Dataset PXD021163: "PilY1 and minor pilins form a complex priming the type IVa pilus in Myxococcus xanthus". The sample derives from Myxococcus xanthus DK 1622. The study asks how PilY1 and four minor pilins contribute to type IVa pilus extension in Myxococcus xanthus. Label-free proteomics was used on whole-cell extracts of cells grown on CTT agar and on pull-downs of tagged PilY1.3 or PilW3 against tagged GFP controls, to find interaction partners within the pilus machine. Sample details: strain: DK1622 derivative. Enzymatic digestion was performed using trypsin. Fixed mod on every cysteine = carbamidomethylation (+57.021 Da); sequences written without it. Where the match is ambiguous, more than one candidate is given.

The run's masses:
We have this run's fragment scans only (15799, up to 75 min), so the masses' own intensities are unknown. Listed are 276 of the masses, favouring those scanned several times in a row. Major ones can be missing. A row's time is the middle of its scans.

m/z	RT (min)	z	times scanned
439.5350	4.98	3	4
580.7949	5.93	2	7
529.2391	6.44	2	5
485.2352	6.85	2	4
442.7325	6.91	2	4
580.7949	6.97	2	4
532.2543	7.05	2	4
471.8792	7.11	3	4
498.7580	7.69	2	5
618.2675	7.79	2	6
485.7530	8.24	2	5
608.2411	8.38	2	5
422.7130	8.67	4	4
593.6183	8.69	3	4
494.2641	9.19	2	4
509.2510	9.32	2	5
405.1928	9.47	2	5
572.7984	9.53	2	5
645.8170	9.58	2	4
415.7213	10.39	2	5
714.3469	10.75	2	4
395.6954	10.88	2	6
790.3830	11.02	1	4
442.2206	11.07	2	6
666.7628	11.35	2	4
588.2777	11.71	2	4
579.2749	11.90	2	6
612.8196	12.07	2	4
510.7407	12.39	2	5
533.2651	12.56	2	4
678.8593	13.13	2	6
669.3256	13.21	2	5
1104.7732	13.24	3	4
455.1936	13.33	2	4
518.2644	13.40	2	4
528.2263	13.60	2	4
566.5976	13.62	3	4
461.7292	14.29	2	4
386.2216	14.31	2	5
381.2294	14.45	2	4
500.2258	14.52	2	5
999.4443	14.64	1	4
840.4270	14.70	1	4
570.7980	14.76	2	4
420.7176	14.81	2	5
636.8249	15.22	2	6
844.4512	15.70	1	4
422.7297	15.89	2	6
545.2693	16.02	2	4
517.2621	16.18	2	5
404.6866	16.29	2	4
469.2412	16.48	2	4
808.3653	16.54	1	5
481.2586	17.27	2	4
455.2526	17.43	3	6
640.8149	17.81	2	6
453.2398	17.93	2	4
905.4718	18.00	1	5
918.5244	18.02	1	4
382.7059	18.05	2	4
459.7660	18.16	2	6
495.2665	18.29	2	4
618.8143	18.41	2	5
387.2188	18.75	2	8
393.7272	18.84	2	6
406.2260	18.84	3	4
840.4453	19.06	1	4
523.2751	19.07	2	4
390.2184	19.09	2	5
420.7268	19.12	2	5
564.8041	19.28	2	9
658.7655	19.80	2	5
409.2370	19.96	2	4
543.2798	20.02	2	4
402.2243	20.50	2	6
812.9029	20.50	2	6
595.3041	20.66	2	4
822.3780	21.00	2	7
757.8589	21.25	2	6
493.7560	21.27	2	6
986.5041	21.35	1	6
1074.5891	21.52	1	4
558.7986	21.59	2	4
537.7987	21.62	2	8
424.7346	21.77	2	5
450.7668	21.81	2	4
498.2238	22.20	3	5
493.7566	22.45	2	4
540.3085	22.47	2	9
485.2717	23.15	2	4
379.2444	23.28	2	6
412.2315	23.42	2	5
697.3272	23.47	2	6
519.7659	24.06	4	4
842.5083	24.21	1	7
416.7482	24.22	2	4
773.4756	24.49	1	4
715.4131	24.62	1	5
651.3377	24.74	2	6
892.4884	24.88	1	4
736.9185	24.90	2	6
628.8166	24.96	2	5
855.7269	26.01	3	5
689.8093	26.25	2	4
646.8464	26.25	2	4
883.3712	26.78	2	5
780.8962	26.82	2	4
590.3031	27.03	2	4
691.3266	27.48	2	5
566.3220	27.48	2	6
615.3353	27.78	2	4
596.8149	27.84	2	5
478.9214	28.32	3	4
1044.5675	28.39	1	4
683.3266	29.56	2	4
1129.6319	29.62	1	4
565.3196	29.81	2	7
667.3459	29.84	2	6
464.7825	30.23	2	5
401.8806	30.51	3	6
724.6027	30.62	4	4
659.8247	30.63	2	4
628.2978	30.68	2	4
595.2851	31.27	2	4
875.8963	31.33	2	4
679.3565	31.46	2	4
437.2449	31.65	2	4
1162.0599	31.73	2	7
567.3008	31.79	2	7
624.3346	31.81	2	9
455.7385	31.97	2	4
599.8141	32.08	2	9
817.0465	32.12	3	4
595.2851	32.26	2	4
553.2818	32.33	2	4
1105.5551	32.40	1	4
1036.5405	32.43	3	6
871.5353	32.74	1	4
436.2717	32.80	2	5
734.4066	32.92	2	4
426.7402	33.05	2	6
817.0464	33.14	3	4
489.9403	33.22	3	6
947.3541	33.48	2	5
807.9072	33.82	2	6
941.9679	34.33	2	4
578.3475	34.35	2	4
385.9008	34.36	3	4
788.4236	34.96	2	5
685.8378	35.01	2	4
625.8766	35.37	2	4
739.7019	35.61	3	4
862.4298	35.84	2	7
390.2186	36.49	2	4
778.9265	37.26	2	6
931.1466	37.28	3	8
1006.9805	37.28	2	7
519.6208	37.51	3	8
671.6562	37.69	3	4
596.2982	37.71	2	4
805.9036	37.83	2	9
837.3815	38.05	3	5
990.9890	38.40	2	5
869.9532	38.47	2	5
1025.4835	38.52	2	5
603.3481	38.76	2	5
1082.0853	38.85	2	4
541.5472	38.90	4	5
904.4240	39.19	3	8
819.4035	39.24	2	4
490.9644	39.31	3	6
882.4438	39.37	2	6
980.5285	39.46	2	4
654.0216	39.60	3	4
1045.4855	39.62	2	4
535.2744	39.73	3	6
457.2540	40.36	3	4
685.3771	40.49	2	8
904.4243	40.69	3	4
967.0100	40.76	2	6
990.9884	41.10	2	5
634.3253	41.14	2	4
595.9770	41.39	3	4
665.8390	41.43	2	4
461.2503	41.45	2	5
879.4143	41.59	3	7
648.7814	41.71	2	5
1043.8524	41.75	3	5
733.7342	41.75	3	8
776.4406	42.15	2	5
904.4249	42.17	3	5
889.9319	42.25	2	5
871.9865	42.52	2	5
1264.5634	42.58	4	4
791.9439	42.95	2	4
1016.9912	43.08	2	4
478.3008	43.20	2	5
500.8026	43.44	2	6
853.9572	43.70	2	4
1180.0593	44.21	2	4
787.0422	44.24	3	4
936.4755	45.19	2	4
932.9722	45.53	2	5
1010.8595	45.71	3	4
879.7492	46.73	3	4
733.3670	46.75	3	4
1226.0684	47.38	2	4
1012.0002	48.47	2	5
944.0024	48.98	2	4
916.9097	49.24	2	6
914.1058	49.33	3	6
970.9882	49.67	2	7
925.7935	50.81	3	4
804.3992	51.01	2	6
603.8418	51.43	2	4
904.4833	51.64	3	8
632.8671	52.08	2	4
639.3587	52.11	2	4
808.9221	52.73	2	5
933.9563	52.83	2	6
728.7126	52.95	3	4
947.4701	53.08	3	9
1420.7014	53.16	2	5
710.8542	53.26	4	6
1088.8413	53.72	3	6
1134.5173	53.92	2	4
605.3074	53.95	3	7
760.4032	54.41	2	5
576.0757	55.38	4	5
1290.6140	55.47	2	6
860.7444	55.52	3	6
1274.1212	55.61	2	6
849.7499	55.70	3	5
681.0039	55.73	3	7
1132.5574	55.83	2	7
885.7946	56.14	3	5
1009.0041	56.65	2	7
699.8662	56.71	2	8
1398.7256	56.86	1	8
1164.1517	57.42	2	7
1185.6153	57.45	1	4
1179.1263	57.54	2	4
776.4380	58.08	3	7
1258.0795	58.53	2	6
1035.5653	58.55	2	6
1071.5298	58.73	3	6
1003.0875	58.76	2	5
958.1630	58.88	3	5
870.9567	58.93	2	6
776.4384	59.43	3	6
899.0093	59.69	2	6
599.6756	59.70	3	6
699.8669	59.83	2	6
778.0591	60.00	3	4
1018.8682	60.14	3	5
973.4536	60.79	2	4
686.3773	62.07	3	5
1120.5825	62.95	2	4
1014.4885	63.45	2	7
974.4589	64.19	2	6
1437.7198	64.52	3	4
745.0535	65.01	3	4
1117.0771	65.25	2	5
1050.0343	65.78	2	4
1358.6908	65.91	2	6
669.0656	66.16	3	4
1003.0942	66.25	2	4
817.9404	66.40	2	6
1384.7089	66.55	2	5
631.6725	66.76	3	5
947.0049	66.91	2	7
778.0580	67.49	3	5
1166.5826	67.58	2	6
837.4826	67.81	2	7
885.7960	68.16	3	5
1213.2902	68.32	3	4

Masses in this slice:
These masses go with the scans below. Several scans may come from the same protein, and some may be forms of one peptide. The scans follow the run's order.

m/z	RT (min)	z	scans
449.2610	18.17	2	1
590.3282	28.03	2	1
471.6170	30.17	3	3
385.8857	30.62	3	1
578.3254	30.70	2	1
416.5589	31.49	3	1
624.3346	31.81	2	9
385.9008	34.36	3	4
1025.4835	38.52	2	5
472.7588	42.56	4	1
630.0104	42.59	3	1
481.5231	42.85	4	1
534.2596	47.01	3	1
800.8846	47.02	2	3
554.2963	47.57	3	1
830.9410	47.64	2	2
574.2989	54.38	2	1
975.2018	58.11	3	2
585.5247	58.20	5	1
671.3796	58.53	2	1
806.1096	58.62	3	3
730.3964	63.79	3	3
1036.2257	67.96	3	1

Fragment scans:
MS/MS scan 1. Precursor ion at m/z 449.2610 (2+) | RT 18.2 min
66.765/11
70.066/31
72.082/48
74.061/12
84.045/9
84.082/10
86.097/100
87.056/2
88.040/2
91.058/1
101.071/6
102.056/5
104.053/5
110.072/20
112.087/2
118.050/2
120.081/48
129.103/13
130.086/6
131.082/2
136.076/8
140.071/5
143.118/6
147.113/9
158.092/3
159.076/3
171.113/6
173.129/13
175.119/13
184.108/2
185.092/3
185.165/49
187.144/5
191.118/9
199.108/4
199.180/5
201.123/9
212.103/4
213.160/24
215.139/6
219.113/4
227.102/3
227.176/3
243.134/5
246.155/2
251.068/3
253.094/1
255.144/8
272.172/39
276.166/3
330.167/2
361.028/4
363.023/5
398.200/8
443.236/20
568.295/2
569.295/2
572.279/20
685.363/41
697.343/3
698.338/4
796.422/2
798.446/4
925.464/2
Peptide: VLLEGNPR (confidence 0.99)
Source protein: Heme ABC transporter, ATP-binding protein (MXAN_0721, Q1DED4)
Fragment assignments: 70.066: imm P | 72.082: imm V | 84.045: imm E-18 | 86.097: imm L/I | 87.056: imm N | 102.056: imm E | 112.087: imm R-17 | 158.092: y1-17 | 175.119: y1 | 184.108: internal NP-28 | 185.165: a2 | 199.180: internal LL-28 | 212.103: internal NP | 213.160: b2 | 215.139: internal LE-28 | 227.176: internal LL | 243.134: internal LE | 255.144: y2-17 | 272.172: y2 | 443.236: y4 | 572.279: y5 | 685.363: y6 | 798.446: y7

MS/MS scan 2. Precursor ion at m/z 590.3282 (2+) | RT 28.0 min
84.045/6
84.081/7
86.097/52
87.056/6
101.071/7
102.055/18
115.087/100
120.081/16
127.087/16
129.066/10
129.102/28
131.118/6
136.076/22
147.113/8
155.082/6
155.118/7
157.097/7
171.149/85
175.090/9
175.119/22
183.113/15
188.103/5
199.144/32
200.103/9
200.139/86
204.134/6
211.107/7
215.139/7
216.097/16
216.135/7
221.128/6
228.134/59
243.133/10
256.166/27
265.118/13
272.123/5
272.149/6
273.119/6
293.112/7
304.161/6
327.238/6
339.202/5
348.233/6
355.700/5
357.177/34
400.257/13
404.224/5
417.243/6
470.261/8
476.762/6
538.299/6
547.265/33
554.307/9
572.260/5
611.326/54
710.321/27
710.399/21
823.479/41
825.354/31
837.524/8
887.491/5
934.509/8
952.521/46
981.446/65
Peptide: NLELVGHIER (confidence 0.99)
Source protein: Oxidoreductase, aldo/keto reductase family (MXAN_0303, Q1DFJ0)
Fragment assignments: 84.045: imm E-18 | 86.097: imm L/I | 87.056: a1 | 102.055: imm E | 175.119: y1 | 200.139: a2 | 211.107: b2-17 | 228.134: b2 | 304.161: y2 | 355.700: y6^2+ | 357.177: b3 | 417.243: y3 | 470.261: b4 | 476.762: y8^2+ | 554.307: y4 | 611.326: y5 | 710.399: y6 | 823.479: y7 | 934.509: y8-18 | 952.521: y8
Likely co-fragmented peptide: VVGVDYPMSGR, 2+, precursor 590.29. Ions: 199.144: b2 | 256.166: b3 | 547.265: y5 | 825.354: y7 | 981.446: y9

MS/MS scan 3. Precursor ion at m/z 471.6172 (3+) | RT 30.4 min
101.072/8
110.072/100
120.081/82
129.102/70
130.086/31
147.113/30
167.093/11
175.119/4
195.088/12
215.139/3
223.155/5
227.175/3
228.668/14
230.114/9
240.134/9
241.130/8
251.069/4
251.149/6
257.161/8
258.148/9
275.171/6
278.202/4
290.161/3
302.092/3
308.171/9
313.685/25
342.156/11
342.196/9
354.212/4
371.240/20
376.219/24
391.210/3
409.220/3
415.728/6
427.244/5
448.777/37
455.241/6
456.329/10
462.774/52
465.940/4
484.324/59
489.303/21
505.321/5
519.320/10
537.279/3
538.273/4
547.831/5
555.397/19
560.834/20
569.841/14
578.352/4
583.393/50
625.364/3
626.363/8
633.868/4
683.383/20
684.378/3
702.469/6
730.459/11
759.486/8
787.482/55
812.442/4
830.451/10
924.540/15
Peptide: TRLLVFGHITQK (confidence 0.99)
Source protein: Porin (MXAN_5855, Q1D031)
Fragment assignments: 101.072: imm Q | 110.072: imm H | 120.081: imm F | 129.102: y1-18 | 130.086: y1-17 | 147.113: y1 | 167.093: internal GH-28 | 195.088: internal GH | 215.139: internal IT | 223.155: internal HI-28 | 227.175: internal LL | 230.114: internal TQ | 241.130: b2-17 | 251.149: internal HI | 257.161: y2-18 | 258.148: y2-17 | 275.171: y2 | 308.171: internal GHI | 313.685: y5^2+ | 342.156: internal FGH | 342.196: y6^2+ | 354.212: b3-17 | 371.240: b3 | 376.219: y3 | 409.220: internal GHIT | 415.728: y7^2+ | 455.241: internal FGHI | 456.329: a4 | 462.774: b8^2+ | 465.940: p-17^3+ | 484.324: b4 | 489.303: y4 | 519.320: b9^2+ | 555.397: a5 | 560.834: b10-18^2+ | 569.841: b10^2+ | 578.352: y10^2+ | 583.393: b5 | 626.363: y5 | 633.868: b11^2+ | 683.383: y6 | 702.469: a6 | 730.459: b6 | 759.486: a7 | 787.482: b7 | 812.442: y7-18 | 830.451: y7 | 924.540: b8

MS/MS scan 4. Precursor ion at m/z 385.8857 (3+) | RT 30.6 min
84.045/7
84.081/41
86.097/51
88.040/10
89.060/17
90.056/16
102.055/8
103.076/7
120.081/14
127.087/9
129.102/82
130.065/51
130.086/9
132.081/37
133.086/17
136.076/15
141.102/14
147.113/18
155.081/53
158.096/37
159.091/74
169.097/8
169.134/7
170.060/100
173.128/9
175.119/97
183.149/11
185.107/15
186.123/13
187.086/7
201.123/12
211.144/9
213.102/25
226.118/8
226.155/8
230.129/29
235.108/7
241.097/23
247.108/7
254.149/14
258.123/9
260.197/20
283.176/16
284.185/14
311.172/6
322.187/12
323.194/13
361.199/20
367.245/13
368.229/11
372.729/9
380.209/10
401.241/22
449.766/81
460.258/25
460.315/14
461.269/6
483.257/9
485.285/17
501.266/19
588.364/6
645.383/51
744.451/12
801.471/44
Peptide: WAPGVGKVWR (confidence 0.99)
Source protein: Porin (MXAN_5855, Q1D031)
Fragment assignments: 84.081: imm K-17 | 159.091: imm W | 175.119: y1 | 226.118: internal APG | 230.129: a2 | 254.149: internal PGV | 258.123: b2 | 311.172: internal PGVG | 323.194: y5^2+ | 361.199: y2 | 372.729: y6^2+ | 380.209: p-17^3+ | 401.241: y7^2+ | 449.766: y8^2+ | 485.285: y9^2+ | 588.364: y4 | 645.383: y5 | 744.451: y6 | 801.471: y7

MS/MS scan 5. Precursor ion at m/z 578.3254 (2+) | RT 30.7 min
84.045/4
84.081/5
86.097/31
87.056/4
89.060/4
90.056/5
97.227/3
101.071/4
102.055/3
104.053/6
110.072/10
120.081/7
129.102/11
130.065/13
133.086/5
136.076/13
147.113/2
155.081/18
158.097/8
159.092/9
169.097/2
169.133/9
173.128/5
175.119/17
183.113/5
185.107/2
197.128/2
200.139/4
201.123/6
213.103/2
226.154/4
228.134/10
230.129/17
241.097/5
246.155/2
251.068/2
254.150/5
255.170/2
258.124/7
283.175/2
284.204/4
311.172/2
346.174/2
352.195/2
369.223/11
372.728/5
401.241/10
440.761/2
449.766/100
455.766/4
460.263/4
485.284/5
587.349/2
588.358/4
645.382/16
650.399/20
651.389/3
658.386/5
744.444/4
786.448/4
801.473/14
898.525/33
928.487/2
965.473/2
The same neutral mass as scan 4, in a different charge state and at about the same time. Shared peaks include scan 4's y4, y5, y6, y6^2+, y7, y7^2+, y8^2+ and y9^2+.
Peptide: WAPGVGKVWR (confidence 0.99)
Source protein: Porin (MXAN_5855, Q1D031)
Fragment assignments: 84.081: imm K-17 | 155.081: internal PG | 159.092: imm W | 169.097: internal AP | 175.119: y1 | 230.129: a2 | 254.150: internal PGV | 258.124: b2 | 311.172: internal PGVG | 372.728: y6^2+ | 401.241: y7^2+ | 449.766: y8^2+ | 460.263: y3 | 485.284: y9^2+ | 588.358: y4 | 645.382: y5 | 744.444: y6 | 801.473: y7 | 898.525: y8

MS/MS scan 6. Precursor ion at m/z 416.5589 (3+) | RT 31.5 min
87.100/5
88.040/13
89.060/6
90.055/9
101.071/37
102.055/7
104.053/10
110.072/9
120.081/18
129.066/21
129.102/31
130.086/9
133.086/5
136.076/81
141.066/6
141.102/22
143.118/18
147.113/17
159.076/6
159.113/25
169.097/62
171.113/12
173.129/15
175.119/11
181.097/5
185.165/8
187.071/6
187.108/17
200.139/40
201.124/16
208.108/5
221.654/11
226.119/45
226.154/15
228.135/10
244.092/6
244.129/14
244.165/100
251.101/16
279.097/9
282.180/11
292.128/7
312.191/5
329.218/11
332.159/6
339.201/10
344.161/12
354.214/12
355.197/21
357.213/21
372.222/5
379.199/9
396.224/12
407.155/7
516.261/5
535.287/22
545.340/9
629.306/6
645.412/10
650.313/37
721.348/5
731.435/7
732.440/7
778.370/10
Peptide: LSVGIGADYQPK (confidence 0.99)
Source protein: Porin (MXAN_5855, Q1D031)
Fragment assignments: 88.040: imm D | 101.071: imm Q | 129.102: y1-18 | 130.086: y1-17 | 136.076: imm Y | 147.113: y1 | 173.129: a2 | 201.124: b2 | 226.119: internal SVG-18 | 226.154: y2-18 | 228.135: internal GIG | 244.092: internal GAD | 244.129: internal SVG | 244.165: y2 | 282.180: b3-18 | 329.218: a4 | 339.201: b4-18 | 354.214: y3-18 | 355.197: y3-17 | 357.213: b4 | 372.222: y3 | 407.155: internal DYQ | 535.287: y4 | 650.313: y5 | 721.348: y6 | 778.370: y7

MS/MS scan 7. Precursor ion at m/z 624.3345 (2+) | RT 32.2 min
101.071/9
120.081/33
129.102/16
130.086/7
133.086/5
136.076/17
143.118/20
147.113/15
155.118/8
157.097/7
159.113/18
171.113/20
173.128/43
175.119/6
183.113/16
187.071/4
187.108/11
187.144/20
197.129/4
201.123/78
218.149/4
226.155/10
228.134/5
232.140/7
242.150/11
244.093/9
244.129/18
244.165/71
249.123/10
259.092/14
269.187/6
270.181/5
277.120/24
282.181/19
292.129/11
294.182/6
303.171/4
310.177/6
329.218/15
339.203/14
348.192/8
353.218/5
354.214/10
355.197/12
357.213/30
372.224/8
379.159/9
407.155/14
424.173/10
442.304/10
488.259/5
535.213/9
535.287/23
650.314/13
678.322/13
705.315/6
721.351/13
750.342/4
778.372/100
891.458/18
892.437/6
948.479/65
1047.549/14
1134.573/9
Same neutral mass as scan 6, at another charge. Shared peaks include that scan's b4, y1, y2, y3, y4, y5, y6 and y7.
Peptide: LSVGIGADYQPK (confidence 0.99)
Source protein: Porin (MXAN_5855, Q1D031)
Fragment assignments: 101.071: imm Q | 129.102: y1-18 | 130.086: y1-17 | 136.076: imm Y | 143.118: internal GI-28 | 147.113: y1 | 157.097: internal VG | 159.113: internal SV-28 | 171.113: internal GI | 173.128: a2 | 183.113: b2-18 | 187.071: internal AD | 187.108: internal SV | 201.123: b2 | 226.155: y2-18 | 228.134: internal GIG | 242.150: internal IGA | 244.093: internal GAD | 244.129: internal SVG | 244.165: y2 | 270.181: internal VGI | 282.181: b3-18 | 292.129: internal YQ | 329.218: a4 | 339.203: b4-18 | 354.214: y3-18 | 355.197: y3-17 | 357.213: b4 | 372.224: y3 | 407.155: internal DYQ | 535.287: y4 | 650.314: y5 | 721.351: y6 | 778.372: y7 | 891.458: y8 | 948.479: y9 | 1047.549: y10 | 1134.573: y11

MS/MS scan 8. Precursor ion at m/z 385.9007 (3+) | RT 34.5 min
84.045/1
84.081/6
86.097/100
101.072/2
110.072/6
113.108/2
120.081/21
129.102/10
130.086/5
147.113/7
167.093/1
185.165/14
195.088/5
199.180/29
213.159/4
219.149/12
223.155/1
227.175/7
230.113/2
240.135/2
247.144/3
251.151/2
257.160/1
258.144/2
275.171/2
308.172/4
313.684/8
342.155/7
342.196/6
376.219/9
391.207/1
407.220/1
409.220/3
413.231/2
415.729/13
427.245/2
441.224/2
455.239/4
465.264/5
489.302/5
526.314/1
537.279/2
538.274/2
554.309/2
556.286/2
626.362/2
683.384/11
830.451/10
Relative to scan 3, this peptide measures about 257.15 Da lighter. The peaks in common include that scan's y3, y4, y5, y5^2+, y6, y6^2+, y7 and y7^2+. Shifted by that mass: scan 3's b4 to 227.175 (b2 here).
Peptide: LLVFGHITQK (confidence 0.99)
Source protein: Porin (MXAN_5855, Q1D031)
Fragment assignments: 84.045: imm Q-17 | 84.081: imm K-17 | 86.097: imm L/I | 101.072: imm Q | 110.072: imm H | 120.081: imm F | 129.102: y1-18 | 130.086: y1-17 | 147.113: y1 | 167.093: internal GH-28 | 185.165: internal LV-28 | 195.088: internal GH | 199.180: a2 | 213.159: internal LV | 219.149: internal VF-28 | 223.155: internal HI-28 | 227.175: b2 | 230.113: internal TQ | 247.144: internal VF | 251.151: internal HI | 257.160: y2-18 | 258.144: y2-17 | 275.171: y2 | 308.172: internal GHI | 313.684: y5^2+ | 342.155: internal FGH | 342.196: y6^2+ | 376.219: y3 | 407.220: y7-17^2+ | 409.220: internal GHIT | 415.729: y7^2+ | 441.224: internal VFGH | 455.239: internal FGHI | 465.264: y8^2+ | 489.302: y4 | 626.362: y5 | 683.384: y6 | 830.451: y7

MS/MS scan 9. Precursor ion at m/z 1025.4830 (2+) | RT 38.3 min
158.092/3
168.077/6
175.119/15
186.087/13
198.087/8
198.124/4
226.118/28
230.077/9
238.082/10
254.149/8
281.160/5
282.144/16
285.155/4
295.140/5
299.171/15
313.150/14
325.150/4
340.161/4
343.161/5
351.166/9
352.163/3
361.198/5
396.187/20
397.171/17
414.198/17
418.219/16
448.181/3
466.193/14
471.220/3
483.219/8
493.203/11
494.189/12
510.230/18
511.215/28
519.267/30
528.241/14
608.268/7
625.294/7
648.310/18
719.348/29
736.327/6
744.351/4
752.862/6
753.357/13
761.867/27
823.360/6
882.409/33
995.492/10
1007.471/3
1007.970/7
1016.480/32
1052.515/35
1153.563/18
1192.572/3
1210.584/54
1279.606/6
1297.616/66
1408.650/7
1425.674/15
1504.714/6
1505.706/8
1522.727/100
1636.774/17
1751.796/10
Peptide: QGLDNPQSGTGLYAETGWR (confidence 0.99)
Source protein: Porin (MXAN_5855, Q1D031)
Fragment assignments: 158.092: a2 | 168.077: b2-18 | 175.119: y1 | 186.087: b2 | 198.124: internal PQ-28 | 226.118: internal PQ | 230.077: internal DN | 281.160: b3-18 | 282.144: b3-17 | 295.140: internal PQS-18 | 299.171: b3 | 313.150: internal PQS | 340.161: internal NPQ | 343.161: internal LDN | 361.198: y2 | 396.187: b4-18 | 397.171: b4-17 | 414.198: b4 | 418.219: y3 | 471.220: internal PQSGT | 510.230: b5-18 | 511.215: b5-17 | 519.267: y4 | 528.241: b5 | 608.268: b6-17 | 625.294: b6 | 648.310: y5 | 719.348: y6 | 736.327: b7-17 | 752.862: y14-18^2+ | 753.357: b7 | 761.867: y14^2+ | 823.360: b8-17 | 882.409: y7 | 995.492: y8 | 1016.480: p-18^2+ | 1052.515: y9 | 1153.563: y10 | 1192.572: y11-18 | 1210.584: y11 | 1279.606: y12-18 | 1297.616: y12 | 1408.650: y13-17 | 1425.674: y13 | 1504.714: y14-18 | 1505.706: y14-17 | 1522.727: y14 | 1636.774: y15 | 1751.796: y16

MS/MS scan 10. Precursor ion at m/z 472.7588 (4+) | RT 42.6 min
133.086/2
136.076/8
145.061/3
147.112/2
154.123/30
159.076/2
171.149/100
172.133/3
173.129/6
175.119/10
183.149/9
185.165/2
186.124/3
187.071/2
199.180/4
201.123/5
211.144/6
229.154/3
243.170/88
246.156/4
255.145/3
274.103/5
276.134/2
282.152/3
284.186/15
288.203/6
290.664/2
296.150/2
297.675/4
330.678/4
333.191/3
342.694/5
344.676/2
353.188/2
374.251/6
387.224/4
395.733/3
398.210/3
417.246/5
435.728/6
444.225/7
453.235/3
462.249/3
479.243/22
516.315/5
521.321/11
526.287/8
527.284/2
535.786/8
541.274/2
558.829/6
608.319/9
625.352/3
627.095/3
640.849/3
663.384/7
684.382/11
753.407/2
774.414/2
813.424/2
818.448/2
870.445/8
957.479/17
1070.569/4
Peptide: FGKFQPLISGEYFKAR (confidence 0.99)
Source protein: Porin (MXAN_5855, Q1D031)
Fragment assignments: 136.076: imm Y | 175.119: y1 | 246.156: y2 | 274.103: internal SGE | 296.150: b5-17^2+ | 333.191: b3 | 342.694: y5^2+ | 344.676: b6-17^2+ | 353.188: b6^2+ | 374.251: y3 | 398.210: y6-18^2+ | 435.728: y7^2+ | 462.249: b4-18 | 479.243: y8^2+ | 521.321: y4 | 535.786: y9^2+ | 608.319: b5 | 640.849: y11^2+ | 684.382: y5 | 813.424: y6 | 818.448: b7 | 870.445: y7 | 957.479: y8 | 1070.569: y9

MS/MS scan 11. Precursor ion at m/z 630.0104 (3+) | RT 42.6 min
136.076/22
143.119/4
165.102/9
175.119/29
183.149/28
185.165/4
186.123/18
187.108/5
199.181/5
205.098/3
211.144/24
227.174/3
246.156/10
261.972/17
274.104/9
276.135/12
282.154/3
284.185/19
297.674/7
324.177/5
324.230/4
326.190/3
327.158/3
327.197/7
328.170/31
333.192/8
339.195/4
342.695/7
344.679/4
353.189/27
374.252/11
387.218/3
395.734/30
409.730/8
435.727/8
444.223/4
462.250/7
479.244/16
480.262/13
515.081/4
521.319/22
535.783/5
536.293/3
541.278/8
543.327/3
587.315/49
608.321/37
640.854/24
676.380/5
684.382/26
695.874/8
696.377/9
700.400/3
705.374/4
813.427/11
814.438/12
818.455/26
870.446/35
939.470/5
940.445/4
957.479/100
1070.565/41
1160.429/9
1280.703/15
The same neutral mass as scan 10, at another charge and at about the same time. The peaks in common include that scan's y6, y7, y7^2+, y8, y8^2+, y9, y9^2+ and y11^2+.
Peptide: FGKFQPLISGEYFKAR (confidence 0.99)
Source protein: Porin (MXAN_5855, Q1D031)
Fragment assignments: 136.076: imm Y | 175.119: y1 | 183.149: internal PL-28 | 186.123: internal GK | 199.181: internal LI-28 | 205.098: b2 | 211.144: internal PL | 227.174: internal LI | 246.156: y2 | 274.104: internal SGE | 276.135: internal FQ | 324.230: internal PLI | 333.192: b3 | 342.695: y5^2+ | 344.679: b6-17^2+ | 353.189: b6^2+ | 374.252: y3 | 409.730: b7^2+ | 435.727: y7^2+ | 462.250: b4-18 | 479.244: y8^2+ | 480.262: b4 | 521.319: y4 | 535.783: y9^2+ | 608.321: b5 | 640.854: y11^2+ | 684.382: y5 | 695.874: y12-18^2+ | 696.377: y12-17^2+ | 705.374: b6 | 813.427: y6 | 818.455: b7 | 870.446: y7 | 939.470: y8-18 | 940.445: y8-17 | 957.479: y8 | 1070.565: y9 | 1280.703: y11

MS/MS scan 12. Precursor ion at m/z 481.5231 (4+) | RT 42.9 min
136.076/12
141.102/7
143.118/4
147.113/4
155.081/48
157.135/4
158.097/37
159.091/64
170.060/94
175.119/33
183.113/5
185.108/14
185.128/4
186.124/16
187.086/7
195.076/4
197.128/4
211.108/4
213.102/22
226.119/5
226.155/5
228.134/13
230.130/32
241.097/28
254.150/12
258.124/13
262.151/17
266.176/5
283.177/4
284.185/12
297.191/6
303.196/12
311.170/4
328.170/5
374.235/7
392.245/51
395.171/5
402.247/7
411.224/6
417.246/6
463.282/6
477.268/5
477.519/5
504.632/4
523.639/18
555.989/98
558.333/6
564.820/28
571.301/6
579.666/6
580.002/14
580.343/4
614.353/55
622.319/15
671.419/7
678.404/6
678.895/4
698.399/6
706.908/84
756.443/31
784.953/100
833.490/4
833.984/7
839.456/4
Compared with scan 5, this peptide measures about 767.43 Da heavier. Recurring here: scan 5's b2 and y1. Moved by the same mass, divided by the ion's charge: scan 5's y6^2+ to 756.443 (y13^2+ here), y7^2+ to 784.953 (y14^2+ here), y8^2+ to 833.490 (y15^2+ here).
Peptide: WAPGVGKVWRDIGVQVR (confidence 0.99)
Source protein: Porin (MXAN_5855, Q1D031)
Fragment assignments: 155.081: internal PG | 159.091: imm W | 175.119: y1 | 186.124: internal GK | 226.119: internal APG | 228.134: internal VQ | 230.130: a2 | 254.150: internal PGV | 258.124: b2 | 311.170: internal PGVG | 402.247: y3 | 417.246: y15^4+ | 477.268: p-17^4+ | 477.519: p-17^4+ iso1 | 504.632: y13^3+ | 523.639: y14^3+ | 555.989: y15^3+ | 558.333: y5 | 564.820: y9^2+ | 571.301: internal WRDI | 579.666: y16^3+ | 614.353: y10^2+ | 671.419: y6 | 678.404: y11^2+ | 698.399: y12-17^2+ | 706.908: y12^2+ | 756.443: y13^2+ | 784.953: y14^2+ | 833.490: y15^2+ | 833.984: y15^2+ iso1

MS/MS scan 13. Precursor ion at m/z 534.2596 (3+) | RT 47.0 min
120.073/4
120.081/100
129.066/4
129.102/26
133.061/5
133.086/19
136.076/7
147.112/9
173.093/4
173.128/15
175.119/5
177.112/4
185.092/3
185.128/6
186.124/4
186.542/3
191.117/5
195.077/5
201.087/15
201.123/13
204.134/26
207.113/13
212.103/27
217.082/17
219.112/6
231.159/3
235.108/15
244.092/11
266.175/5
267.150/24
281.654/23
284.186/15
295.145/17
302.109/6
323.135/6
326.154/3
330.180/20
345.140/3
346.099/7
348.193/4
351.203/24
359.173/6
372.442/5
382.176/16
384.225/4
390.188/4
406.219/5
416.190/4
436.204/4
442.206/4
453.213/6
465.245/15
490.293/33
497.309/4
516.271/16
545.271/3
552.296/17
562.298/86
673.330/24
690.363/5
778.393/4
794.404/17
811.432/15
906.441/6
Peptide: LSFFAETDQPNFGK (confidence 0.99)
Source protein: Porin (MXAN_5855, Q1D031)
Fragment assignments: 120.081: imm F | 129.102: y1-18 | 147.112: y1 | 173.093: internal AE-28 | 173.128: a2 | 186.124: y2-18 | 191.117: internal FA-28 | 201.087: internal AE | 201.123: b2 | 204.134: y2 | 207.113: internal SF-28 | 212.103: internal PN | 217.082: internal TD | 219.112: internal FA | 235.108: internal SF | 244.092: internal DQ | 267.150: internal FF-28 | 281.654: y5^2+ | 295.145: internal FF | 330.180: b3-18 | 345.140: internal TDQ | 348.193: b3 | 351.203: y3 | 359.173: internal PNF | 382.176: internal SFF | 416.190: internal PNFG | 453.213: internal SFFA | 465.245: y4 | 545.271: y5-17 | 562.298: y5 | 673.330: y6-17 | 690.363: y6 | 906.441: y8

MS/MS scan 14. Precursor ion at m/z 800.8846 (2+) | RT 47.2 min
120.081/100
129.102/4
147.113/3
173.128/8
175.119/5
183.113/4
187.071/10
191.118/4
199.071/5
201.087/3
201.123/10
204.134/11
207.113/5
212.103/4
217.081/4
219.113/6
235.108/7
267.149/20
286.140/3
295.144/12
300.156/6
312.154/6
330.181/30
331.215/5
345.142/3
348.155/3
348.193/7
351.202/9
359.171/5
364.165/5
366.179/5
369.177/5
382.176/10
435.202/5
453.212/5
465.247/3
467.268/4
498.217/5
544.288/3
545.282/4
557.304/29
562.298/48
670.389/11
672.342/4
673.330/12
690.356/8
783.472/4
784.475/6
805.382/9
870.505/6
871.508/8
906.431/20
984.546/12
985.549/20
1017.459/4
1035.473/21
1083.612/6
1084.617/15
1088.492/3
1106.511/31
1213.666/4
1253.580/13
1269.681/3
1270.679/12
The same neutral mass as scan 13, at another charge and at about the same time. The peaks in common include scan 13's b3, y1, y2, y3, y4, y5, y6 and y8.
Peptide: LSFFAETDQPNFGK (confidence 0.99)
Source protein: Porin (MXAN_5855, Q1D031)
Fragment assignments: 120.081: imm F | 129.102: y1-18 | 147.113: y1 | 173.128: a2 | 183.113: b2-18 | 191.118: internal FA-28 | 201.087: internal AE | 201.123: b2 | 204.134: y2 | 207.113: internal SF-28 | 212.103: internal PN | 219.113: internal FA | 235.108: internal SF | 267.149: internal FF-28 | 295.144: internal FF | 330.181: b3-18 | 345.142: internal TDQ | 348.155: internal FAE | 348.193: b3 | 351.202: y3 | 359.171: internal PNF | 364.165: internal SFF-18 | 366.179: internal FFA | 382.176: internal SFF | 453.212: internal SFFA | 465.247: y4 | 562.298: y5 | 673.330: y6-17 | 690.356: y6 | 805.382: y7 | 906.431: y8 | 1017.459: y9-18 | 1035.473: y9 | 1088.492: y10-18 | 1106.511: y10 | 1253.580: y11
Likely co-fragmented peptide: ESLGEVNSLLPEGVR, 2+, precursor 799.92. Ions: 175.119: y1 | 217.081: b2 | 557.304: y5 | 670.389: y6 | 783.472: y7 | 870.505: y8 | 984.546: y9 | 1083.612: y10 | 1269.681: y12

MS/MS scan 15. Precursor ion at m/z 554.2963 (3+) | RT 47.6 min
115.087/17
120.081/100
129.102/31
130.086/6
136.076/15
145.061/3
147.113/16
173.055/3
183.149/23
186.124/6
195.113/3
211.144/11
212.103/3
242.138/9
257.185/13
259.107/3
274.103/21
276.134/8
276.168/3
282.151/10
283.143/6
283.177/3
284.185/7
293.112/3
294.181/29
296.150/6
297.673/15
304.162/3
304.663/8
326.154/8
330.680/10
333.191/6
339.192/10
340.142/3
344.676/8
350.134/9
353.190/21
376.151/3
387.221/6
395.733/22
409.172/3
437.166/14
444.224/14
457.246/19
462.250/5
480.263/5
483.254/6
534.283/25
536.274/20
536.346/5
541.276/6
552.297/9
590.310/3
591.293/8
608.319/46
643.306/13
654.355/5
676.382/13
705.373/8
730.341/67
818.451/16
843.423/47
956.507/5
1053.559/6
Against scan 10, the neutral mass is about 227.14 Da lighter. The peaks in common include that scan's b3, b5, b6^2+ and b7. Moved by the same mass: scan 10's y3 to 147.113 (y1 here), y4 to 294.181 (y2 here), y5 to 457.246 (y3 here), y7 to 643.306 (y5 here), y8 to 730.341 (y6 here).
Peptide: FGKFQPLISGEYFK (confidence 0.99)
Source protein: Porin (MXAN_5855, Q1D031)
Fragment assignments: 120.081: imm F | 129.102: y1-18 | 130.086: y1-17 | 136.076: imm Y | 145.061: internal SG | 147.113: y1 | 183.149: internal PL-28 | 186.124: internal GK | 211.144: internal PL | 274.103: internal SGE | 276.134: internal FQ | 276.168: y2-18 | 293.112: internal EY | 294.181: y2 | 296.150: b5-17^2+ | 304.663: b5^2+ | 333.191: b3 | 344.676: b6-17^2+ | 350.134: internal GEY | 353.190: b6^2+ | 437.166: internal SGEY | 457.246: y3 | 462.250: b4-18 | 480.263: b4 | 590.310: b5-18 | 591.293: b5-17 | 608.319: b5 | 643.306: y5 | 705.373: b6 | 730.341: y6 | 818.451: b7 | 843.423: y7 | 956.507: y8 | 1053.559: y9

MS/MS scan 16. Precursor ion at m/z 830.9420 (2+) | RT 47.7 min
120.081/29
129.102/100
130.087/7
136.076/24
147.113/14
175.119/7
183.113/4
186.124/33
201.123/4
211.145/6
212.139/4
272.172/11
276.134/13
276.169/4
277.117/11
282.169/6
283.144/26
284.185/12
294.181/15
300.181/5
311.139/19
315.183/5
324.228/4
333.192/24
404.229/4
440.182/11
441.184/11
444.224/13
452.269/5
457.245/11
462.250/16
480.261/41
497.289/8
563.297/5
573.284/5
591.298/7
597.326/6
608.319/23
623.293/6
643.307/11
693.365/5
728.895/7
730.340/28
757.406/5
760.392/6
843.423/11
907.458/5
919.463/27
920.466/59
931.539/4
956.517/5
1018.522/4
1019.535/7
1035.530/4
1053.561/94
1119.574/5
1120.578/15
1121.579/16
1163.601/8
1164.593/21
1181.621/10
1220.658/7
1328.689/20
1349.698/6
The same neutral mass as scan 15, in a different charge state and at about the same time. Shared peaks include that scan's y1, y2, y3, y5, y6, y7, y8 and y9.
Peptide: FGKFQPLISGEYFK (confidence 0.99)
Source protein: Porin (MXAN_5855, Q1D031)
Fragment assignments: 120.081: imm F | 129.102: y1-18 | 130.087: y1-17 | 136.076: imm Y | 147.113: y1 | 183.113: internal IS-18 | 186.124: internal GK | 201.123: internal IS | 211.145: internal PL | 276.134: internal FQ | 276.169: y2-18 | 294.181: y2 | 315.183: b3-18 | 324.228: internal PLI | 333.192: b3 | 404.229: internal KFQ | 452.269: a4 | 457.245: y3 | 462.250: b4-18 | 480.261: b4 | 591.298: b5-17 | 597.326: internal PLISGE | 608.319: b5 | 643.307: y5 | 728.895: y12^2+ | 730.340: y6 | 757.406: y13^2+ | 843.423: y7 | 931.539: b8 | 956.517: y8 | 1053.561: y9 | 1163.601: y10-18 | 1164.593: y10-17 | 1181.621: y10 | 1328.689: y11 | 1349.698: b12-18
Likely co-fragmented peptide: YFEVTVPEGAYNLR, 2+, precursor 829.41. Ions: 175.119: y1 | 311.139: b2 | 440.182: b3 | 693.365: y6 | 919.463: y8 | 1119.574: y10

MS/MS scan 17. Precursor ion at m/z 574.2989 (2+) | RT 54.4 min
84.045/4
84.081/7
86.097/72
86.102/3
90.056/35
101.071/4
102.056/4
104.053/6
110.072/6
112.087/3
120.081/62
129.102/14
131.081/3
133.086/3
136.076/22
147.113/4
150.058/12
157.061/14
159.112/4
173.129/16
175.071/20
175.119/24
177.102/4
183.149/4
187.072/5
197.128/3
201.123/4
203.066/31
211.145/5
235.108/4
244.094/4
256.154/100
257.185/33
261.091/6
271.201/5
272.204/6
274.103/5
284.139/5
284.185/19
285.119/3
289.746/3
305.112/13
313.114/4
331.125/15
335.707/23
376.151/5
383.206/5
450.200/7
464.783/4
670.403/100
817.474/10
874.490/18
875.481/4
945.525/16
Peptide: SDAGFPWVLR (confidence 0.99)
Source protein: Cytochrome c-type biogenesis protein CcmF (ccmF, Q1D7C1)
Fragment assignments: 86.097: imm L/I | 112.087: imm R-17 | 120.081: imm F | 175.071: a2 | 175.119: y1 | 187.072: internal DA | 203.066: b2 | 244.094: internal DAG | 274.103: b3 | 284.139: internal PW | 313.114: b4-18 | 331.125: b4 | 335.707: y5^2+ | 383.206: internal PWV | 670.403: y5 | 817.474: y6 | 874.490: y7 | 945.525: y8

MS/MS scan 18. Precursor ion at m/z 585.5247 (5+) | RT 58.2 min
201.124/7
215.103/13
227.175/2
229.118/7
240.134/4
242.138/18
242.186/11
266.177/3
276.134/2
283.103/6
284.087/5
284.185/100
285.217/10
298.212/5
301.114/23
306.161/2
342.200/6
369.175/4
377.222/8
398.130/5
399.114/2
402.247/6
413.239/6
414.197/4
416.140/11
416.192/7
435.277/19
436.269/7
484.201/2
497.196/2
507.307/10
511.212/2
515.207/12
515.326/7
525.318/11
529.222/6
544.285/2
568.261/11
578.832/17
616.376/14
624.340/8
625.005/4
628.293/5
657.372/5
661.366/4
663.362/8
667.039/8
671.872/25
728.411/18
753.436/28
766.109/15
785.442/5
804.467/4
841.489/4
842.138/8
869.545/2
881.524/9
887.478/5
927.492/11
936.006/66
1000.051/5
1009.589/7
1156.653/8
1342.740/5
Peptide: VDGQDLLALKPGFNIWFQKHTLNLR (confidence 0.99)
Source protein: Porin (MXAN_5855, Q1D031)
Fragment assignments: 201.124: internal DL-28 | 215.103: b2 | 227.175: internal LL | 229.118: internal DL | 242.186: internal LK | 276.134: internal FQ | 298.212: internal LLA | 301.114: internal DGQ | 342.200: internal DLL | 377.222: y6^2+ | 402.247: y3 | 413.239: internal DLLA | 414.197: internal GQDL | 416.140: internal DGQD | 416.192: internal PGFN | 497.196: b5-18 | 515.207: b5 | 515.326: y4 | 578.832: y9^2+ | 616.376: y5 | 624.340: y15^3+ | 628.293: b6 | 663.362: y10-17^2+ | 667.039: y16^3+ | 671.872: y10^2+ | 728.411: y11^2+ | 753.436: y6 | 766.109: y19^3+ | 785.442: y12^2+ | 842.138: y21^3+ | 881.524: y7 | 887.478: y14^2+ | 927.492: y15-17^2+ | 936.006: y15^2+ | 1000.051: y16^2+ | 1009.589: y8 | 1156.653: y9 | 1342.740: y10

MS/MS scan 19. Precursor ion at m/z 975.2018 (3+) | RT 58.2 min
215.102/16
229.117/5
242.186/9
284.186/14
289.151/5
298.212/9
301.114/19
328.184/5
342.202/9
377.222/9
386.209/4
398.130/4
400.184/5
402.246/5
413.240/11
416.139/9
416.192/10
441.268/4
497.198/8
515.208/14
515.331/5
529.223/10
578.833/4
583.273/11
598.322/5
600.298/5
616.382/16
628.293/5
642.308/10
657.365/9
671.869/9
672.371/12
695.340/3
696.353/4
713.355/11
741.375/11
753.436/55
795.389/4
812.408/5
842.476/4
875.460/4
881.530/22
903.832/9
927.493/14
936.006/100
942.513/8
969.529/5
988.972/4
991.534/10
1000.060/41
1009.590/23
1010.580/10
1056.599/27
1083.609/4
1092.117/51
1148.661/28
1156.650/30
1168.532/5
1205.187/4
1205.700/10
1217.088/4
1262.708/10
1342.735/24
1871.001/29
The same neutral mass as scan 18, in a different charge state and at about the same time. The peaks in common include scan 18's y7, y8, y9, y9^2+, y10, y10^2+, y15^2+ and y16^2+.
Peptide: VDGQDLLALKPGFNIWFQKHTLNLR (confidence 0.99)
Source protein: Porin (MXAN_5855, Q1D031)
Fragment assignments: 215.102: b2 | 229.117: internal DL | 242.186: internal LK | 298.212: internal LLA | 301.114: internal DGQ | 342.202: internal DLL | 377.222: y6^2+ | 400.184: b4 | 402.246: y3 | 413.240: internal DLLA | 416.139: internal DGQD | 416.192: internal PGFN | 441.268: y7^2+ | 497.198: b5-18 | 515.208: b5 | 515.331: y4 | 578.833: y9^2+ | 600.298: a6 | 616.382: y5 | 628.293: b6 | 671.869: y10^2+ | 672.371: y10^2+ iso1 | 741.375: b7 | 753.436: y6 | 795.389: b8-17 | 812.408: b8 | 875.460: b16-18^2+ | 881.530: y7 | 903.832: y23^3+ | 927.493: y15-17^2+ | 936.006: y15^2+ | 969.529: p-17^3+ | 991.534: y16-17^2+ | 1000.060: y16^2+ | 1009.590: y8 | 1056.599: y17^2+ | 1083.609: y18-17^2+ | 1092.117: y18^2+ | 1148.661: y19^2+ | 1156.650: y9 | 1205.187: y20^2+ | 1262.708: y21^2+ | 1342.735: y10 | 1871.001: y15

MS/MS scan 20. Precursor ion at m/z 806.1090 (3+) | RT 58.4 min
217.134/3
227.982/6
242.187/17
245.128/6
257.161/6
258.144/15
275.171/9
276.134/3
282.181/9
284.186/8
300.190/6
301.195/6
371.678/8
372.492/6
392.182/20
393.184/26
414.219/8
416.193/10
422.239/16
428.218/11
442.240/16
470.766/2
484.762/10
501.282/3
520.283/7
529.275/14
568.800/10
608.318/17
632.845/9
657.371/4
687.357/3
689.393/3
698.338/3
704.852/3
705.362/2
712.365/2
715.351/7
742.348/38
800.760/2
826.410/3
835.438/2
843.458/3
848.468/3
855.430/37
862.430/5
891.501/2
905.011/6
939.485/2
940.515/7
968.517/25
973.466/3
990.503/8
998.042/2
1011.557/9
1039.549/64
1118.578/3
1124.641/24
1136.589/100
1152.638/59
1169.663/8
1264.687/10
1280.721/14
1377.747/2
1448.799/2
Peptide: ARVDGQDLLALKPGFNIWFQK (confidence 0.99)
Source protein: Porin (MXAN_5855, Q1D031)
Fragment assignments: 242.187: internal LK | 257.161: y2-18 | 258.144: y2-17 | 275.171: y2 | 276.134: internal FQ | 371.678: b7^2+ | 416.193: internal PGFN | 422.239: y3 | 428.218: b8^2+ | 442.240: b4 | 484.762: b9^2+ | 520.283: b10^2+ | 529.275: internal PGFNI | 568.800: y9^2+ | 608.318: y4 | 632.845: y10^2+ | 689.393: b13^2+ | 715.351: internal PGFNIW | 742.348: b7 | 835.438: y6 | 848.468: b16^2+ | 855.430: b8 | 905.011: b17^2+ | 940.515: a9 | 968.517: b9 | 998.042: b18^2+ | 1011.557: a10 | 1039.549: b10 | 1124.641: a11 | 1136.589: y9 | 1152.638: b11 | 1264.687: y10 | 1280.721: b12 | 1448.799: y12

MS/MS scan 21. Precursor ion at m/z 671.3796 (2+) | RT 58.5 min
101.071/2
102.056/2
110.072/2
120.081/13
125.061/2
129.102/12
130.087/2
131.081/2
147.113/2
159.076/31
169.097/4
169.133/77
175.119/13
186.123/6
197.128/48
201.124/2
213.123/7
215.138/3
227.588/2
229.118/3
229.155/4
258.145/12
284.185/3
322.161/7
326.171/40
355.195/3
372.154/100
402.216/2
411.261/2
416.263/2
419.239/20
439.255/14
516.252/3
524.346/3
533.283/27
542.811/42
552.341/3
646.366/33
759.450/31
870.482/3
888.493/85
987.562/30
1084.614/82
Peptide: TGVPVEILNPFR (confidence 0.99)
Source protein: Type IV pilus biogenesis protein PilM (pilM, Q1D0B0)
Fragment assignments: 102.056: imm E | 120.081: imm F | 131.081: a2 | 159.076: b2 | 169.133: internal VP-28 | 175.119: y1 | 197.128: internal VP | 201.124: internal VE-28 | 229.118: internal VE | 258.145: b3 | 326.171: internal PVE | 355.195: b4 | 402.216: y3-17 | 419.239: y3 | 439.255: internal PVEI | 516.252: y4-17 | 533.283: y4 | 542.811: y9^2+ | 552.341: internal PVEIL | 646.366: y5 | 759.450: y6 | 870.482: y7-18 | 888.493: y7 | 987.562: y8 | 1084.614: y9

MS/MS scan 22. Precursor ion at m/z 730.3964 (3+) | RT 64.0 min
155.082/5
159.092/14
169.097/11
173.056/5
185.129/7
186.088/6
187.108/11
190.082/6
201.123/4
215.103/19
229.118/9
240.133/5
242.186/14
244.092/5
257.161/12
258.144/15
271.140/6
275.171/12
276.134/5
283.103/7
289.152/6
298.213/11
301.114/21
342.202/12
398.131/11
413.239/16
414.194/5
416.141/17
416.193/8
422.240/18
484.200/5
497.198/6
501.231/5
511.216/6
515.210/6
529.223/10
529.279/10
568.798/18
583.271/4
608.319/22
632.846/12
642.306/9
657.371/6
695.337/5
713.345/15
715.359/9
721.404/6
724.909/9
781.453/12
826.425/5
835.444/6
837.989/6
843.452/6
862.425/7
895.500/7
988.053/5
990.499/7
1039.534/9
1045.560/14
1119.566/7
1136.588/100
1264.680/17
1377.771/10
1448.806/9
Relative to scan 20, the neutral mass is about 227.14 Da lighter. Shared peaks include that scan's y3, y4, y6, y9, y9^2+, y10, y10^2+ and y12. Moved by the same mass: that scan's b4 to 215.103 (b2 here), b7 to 515.210 (b5 here).
Peptide: VDGQDLLALKPGFNIWFQK (confidence 0.99)
Source protein: Porin (MXAN_5855, Q1D031)
Fragment assignments: 155.082: internal PG | 159.092: imm W | 173.056: internal DG | 185.129: internal LA | 186.088: internal GQ | 187.108: a2 | 201.123: internal DL-28 | 215.103: b2 | 229.118: internal DL | 242.186: internal LK | 244.092: internal QD | 257.161: y2-18 | 258.144: y2-17 | 275.171: y2 | 276.134: internal FQ | 298.213: internal LLA | 301.114: internal DGQ | 342.202: internal DLL | 413.239: internal DLLA | 416.141: internal DGQD | 416.193: internal PGFN | 422.240: y3 | 497.198: b5-18 | 515.210: b5 | 529.279: internal PGFNI | 568.798: y9^2+ | 608.319: y4 | 632.846: y10^2+ | 715.359: internal PGFNIW | 721.404: y5 | 724.909: y12^2+ | 781.453: y13^2+ | 835.444: y6 | 837.989: y14^2+ | 895.500: y15^2+ | 988.053: y17^2+ | 1039.534: y8 | 1045.560: y18^2+ | 1119.566: y9-17 | 1136.588: y9 | 1264.680: y10 | 1377.771: y11 | 1448.806: y12

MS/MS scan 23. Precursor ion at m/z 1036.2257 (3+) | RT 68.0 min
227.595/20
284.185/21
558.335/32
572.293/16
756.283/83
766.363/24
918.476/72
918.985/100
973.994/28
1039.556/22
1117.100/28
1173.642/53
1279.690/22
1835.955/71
Peptide: TTTINMVLGVLQPTSGTIHIQDLDLAAQR (confidence 0.60)
Source protein: Heme ABC transporter, ATP-binding protein (MXAN_0721, Q1DED4), if the peptide is right
Fragment assignments: 558.335: y5 | 918.476: y17^2+ | 918.985: y17^2+ iso1 | 973.994: y18-17^2+ | 1039.556: b20^2+ | 1117.100: y21^2+ | 1173.642: y22^2+ | 1279.690: y11 | 1835.955: y17

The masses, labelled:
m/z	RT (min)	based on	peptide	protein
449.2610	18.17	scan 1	VLLEGNPR	Heme ABC transporter, ATP-binding protein (Q1DED4)
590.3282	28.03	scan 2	NLELVGHIER	Oxidoreductase, aldo/keto reductase family (Q1DFJ0)
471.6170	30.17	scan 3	TRLLVFGHITQK	Porin (Q1D031)
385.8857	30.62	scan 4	WAPGVGKVWR	Porin (Q1D031)
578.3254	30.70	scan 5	WAPGVGKVWR	Porin (Q1D031)
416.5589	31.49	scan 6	LSVGIGADYQPK	Porin (Q1D031)
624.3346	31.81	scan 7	LSVGIGADYQPK	Porin (Q1D031)
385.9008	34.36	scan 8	LLVFGHITQK	Porin (Q1D031)
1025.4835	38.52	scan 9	QGLDNPQSGTGLYAETGWR	Porin (Q1D031)
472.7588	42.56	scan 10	FGKFQPLISGEYFKAR	Porin (Q1D031)
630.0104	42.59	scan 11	FGKFQPLISGEYFKAR	Porin (Q1D031)
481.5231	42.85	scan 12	WAPGVGKVWRDIGVQVR	Porin (Q1D031)
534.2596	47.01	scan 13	LSFFAETDQPNFGK	Porin (Q1D031)
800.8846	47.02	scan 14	LSFFAETDQPNFGK	Porin (Q1D031)
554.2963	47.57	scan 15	FGKFQPLISGEYFK	Porin (Q1D031)
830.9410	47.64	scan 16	FGKFQPLISGEYFK	Porin (Q1D031)
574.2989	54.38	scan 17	SDAGFPWVLR	ccmF
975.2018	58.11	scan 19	VDGQDLLALKPGFNIWFQKHTLNLR	Porin (Q1D031)
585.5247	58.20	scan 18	VDGQDLLALKPGFNIWFQKHTLNLR	Porin (Q1D031)
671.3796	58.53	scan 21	TGVPVEILNPFR	pilM
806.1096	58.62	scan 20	ARVDGQDLLALKPGFNIWFQK	Porin (Q1D031)
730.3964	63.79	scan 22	VDGQDLLALKPGFNIWFQK	Porin (Q1D031)
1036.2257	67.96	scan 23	TTTINMVLGVLQPTSGTIHIQDLDLAAQR (uncertain)	Heme ABC transporter, ATP-binding protein (Q1DED4), if the peptide is right

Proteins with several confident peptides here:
- Scans 3, 4, 5, 6, 7, 8, 9, 10, 11, 12, 13, 14, 15, 16, 18, 19, 20 and 22: 12 peptides of Porin (MXAN_5855, Q1D031). These scans cover residues 85-110, 167-183, 246-257 and 298-357 of its 385 residues.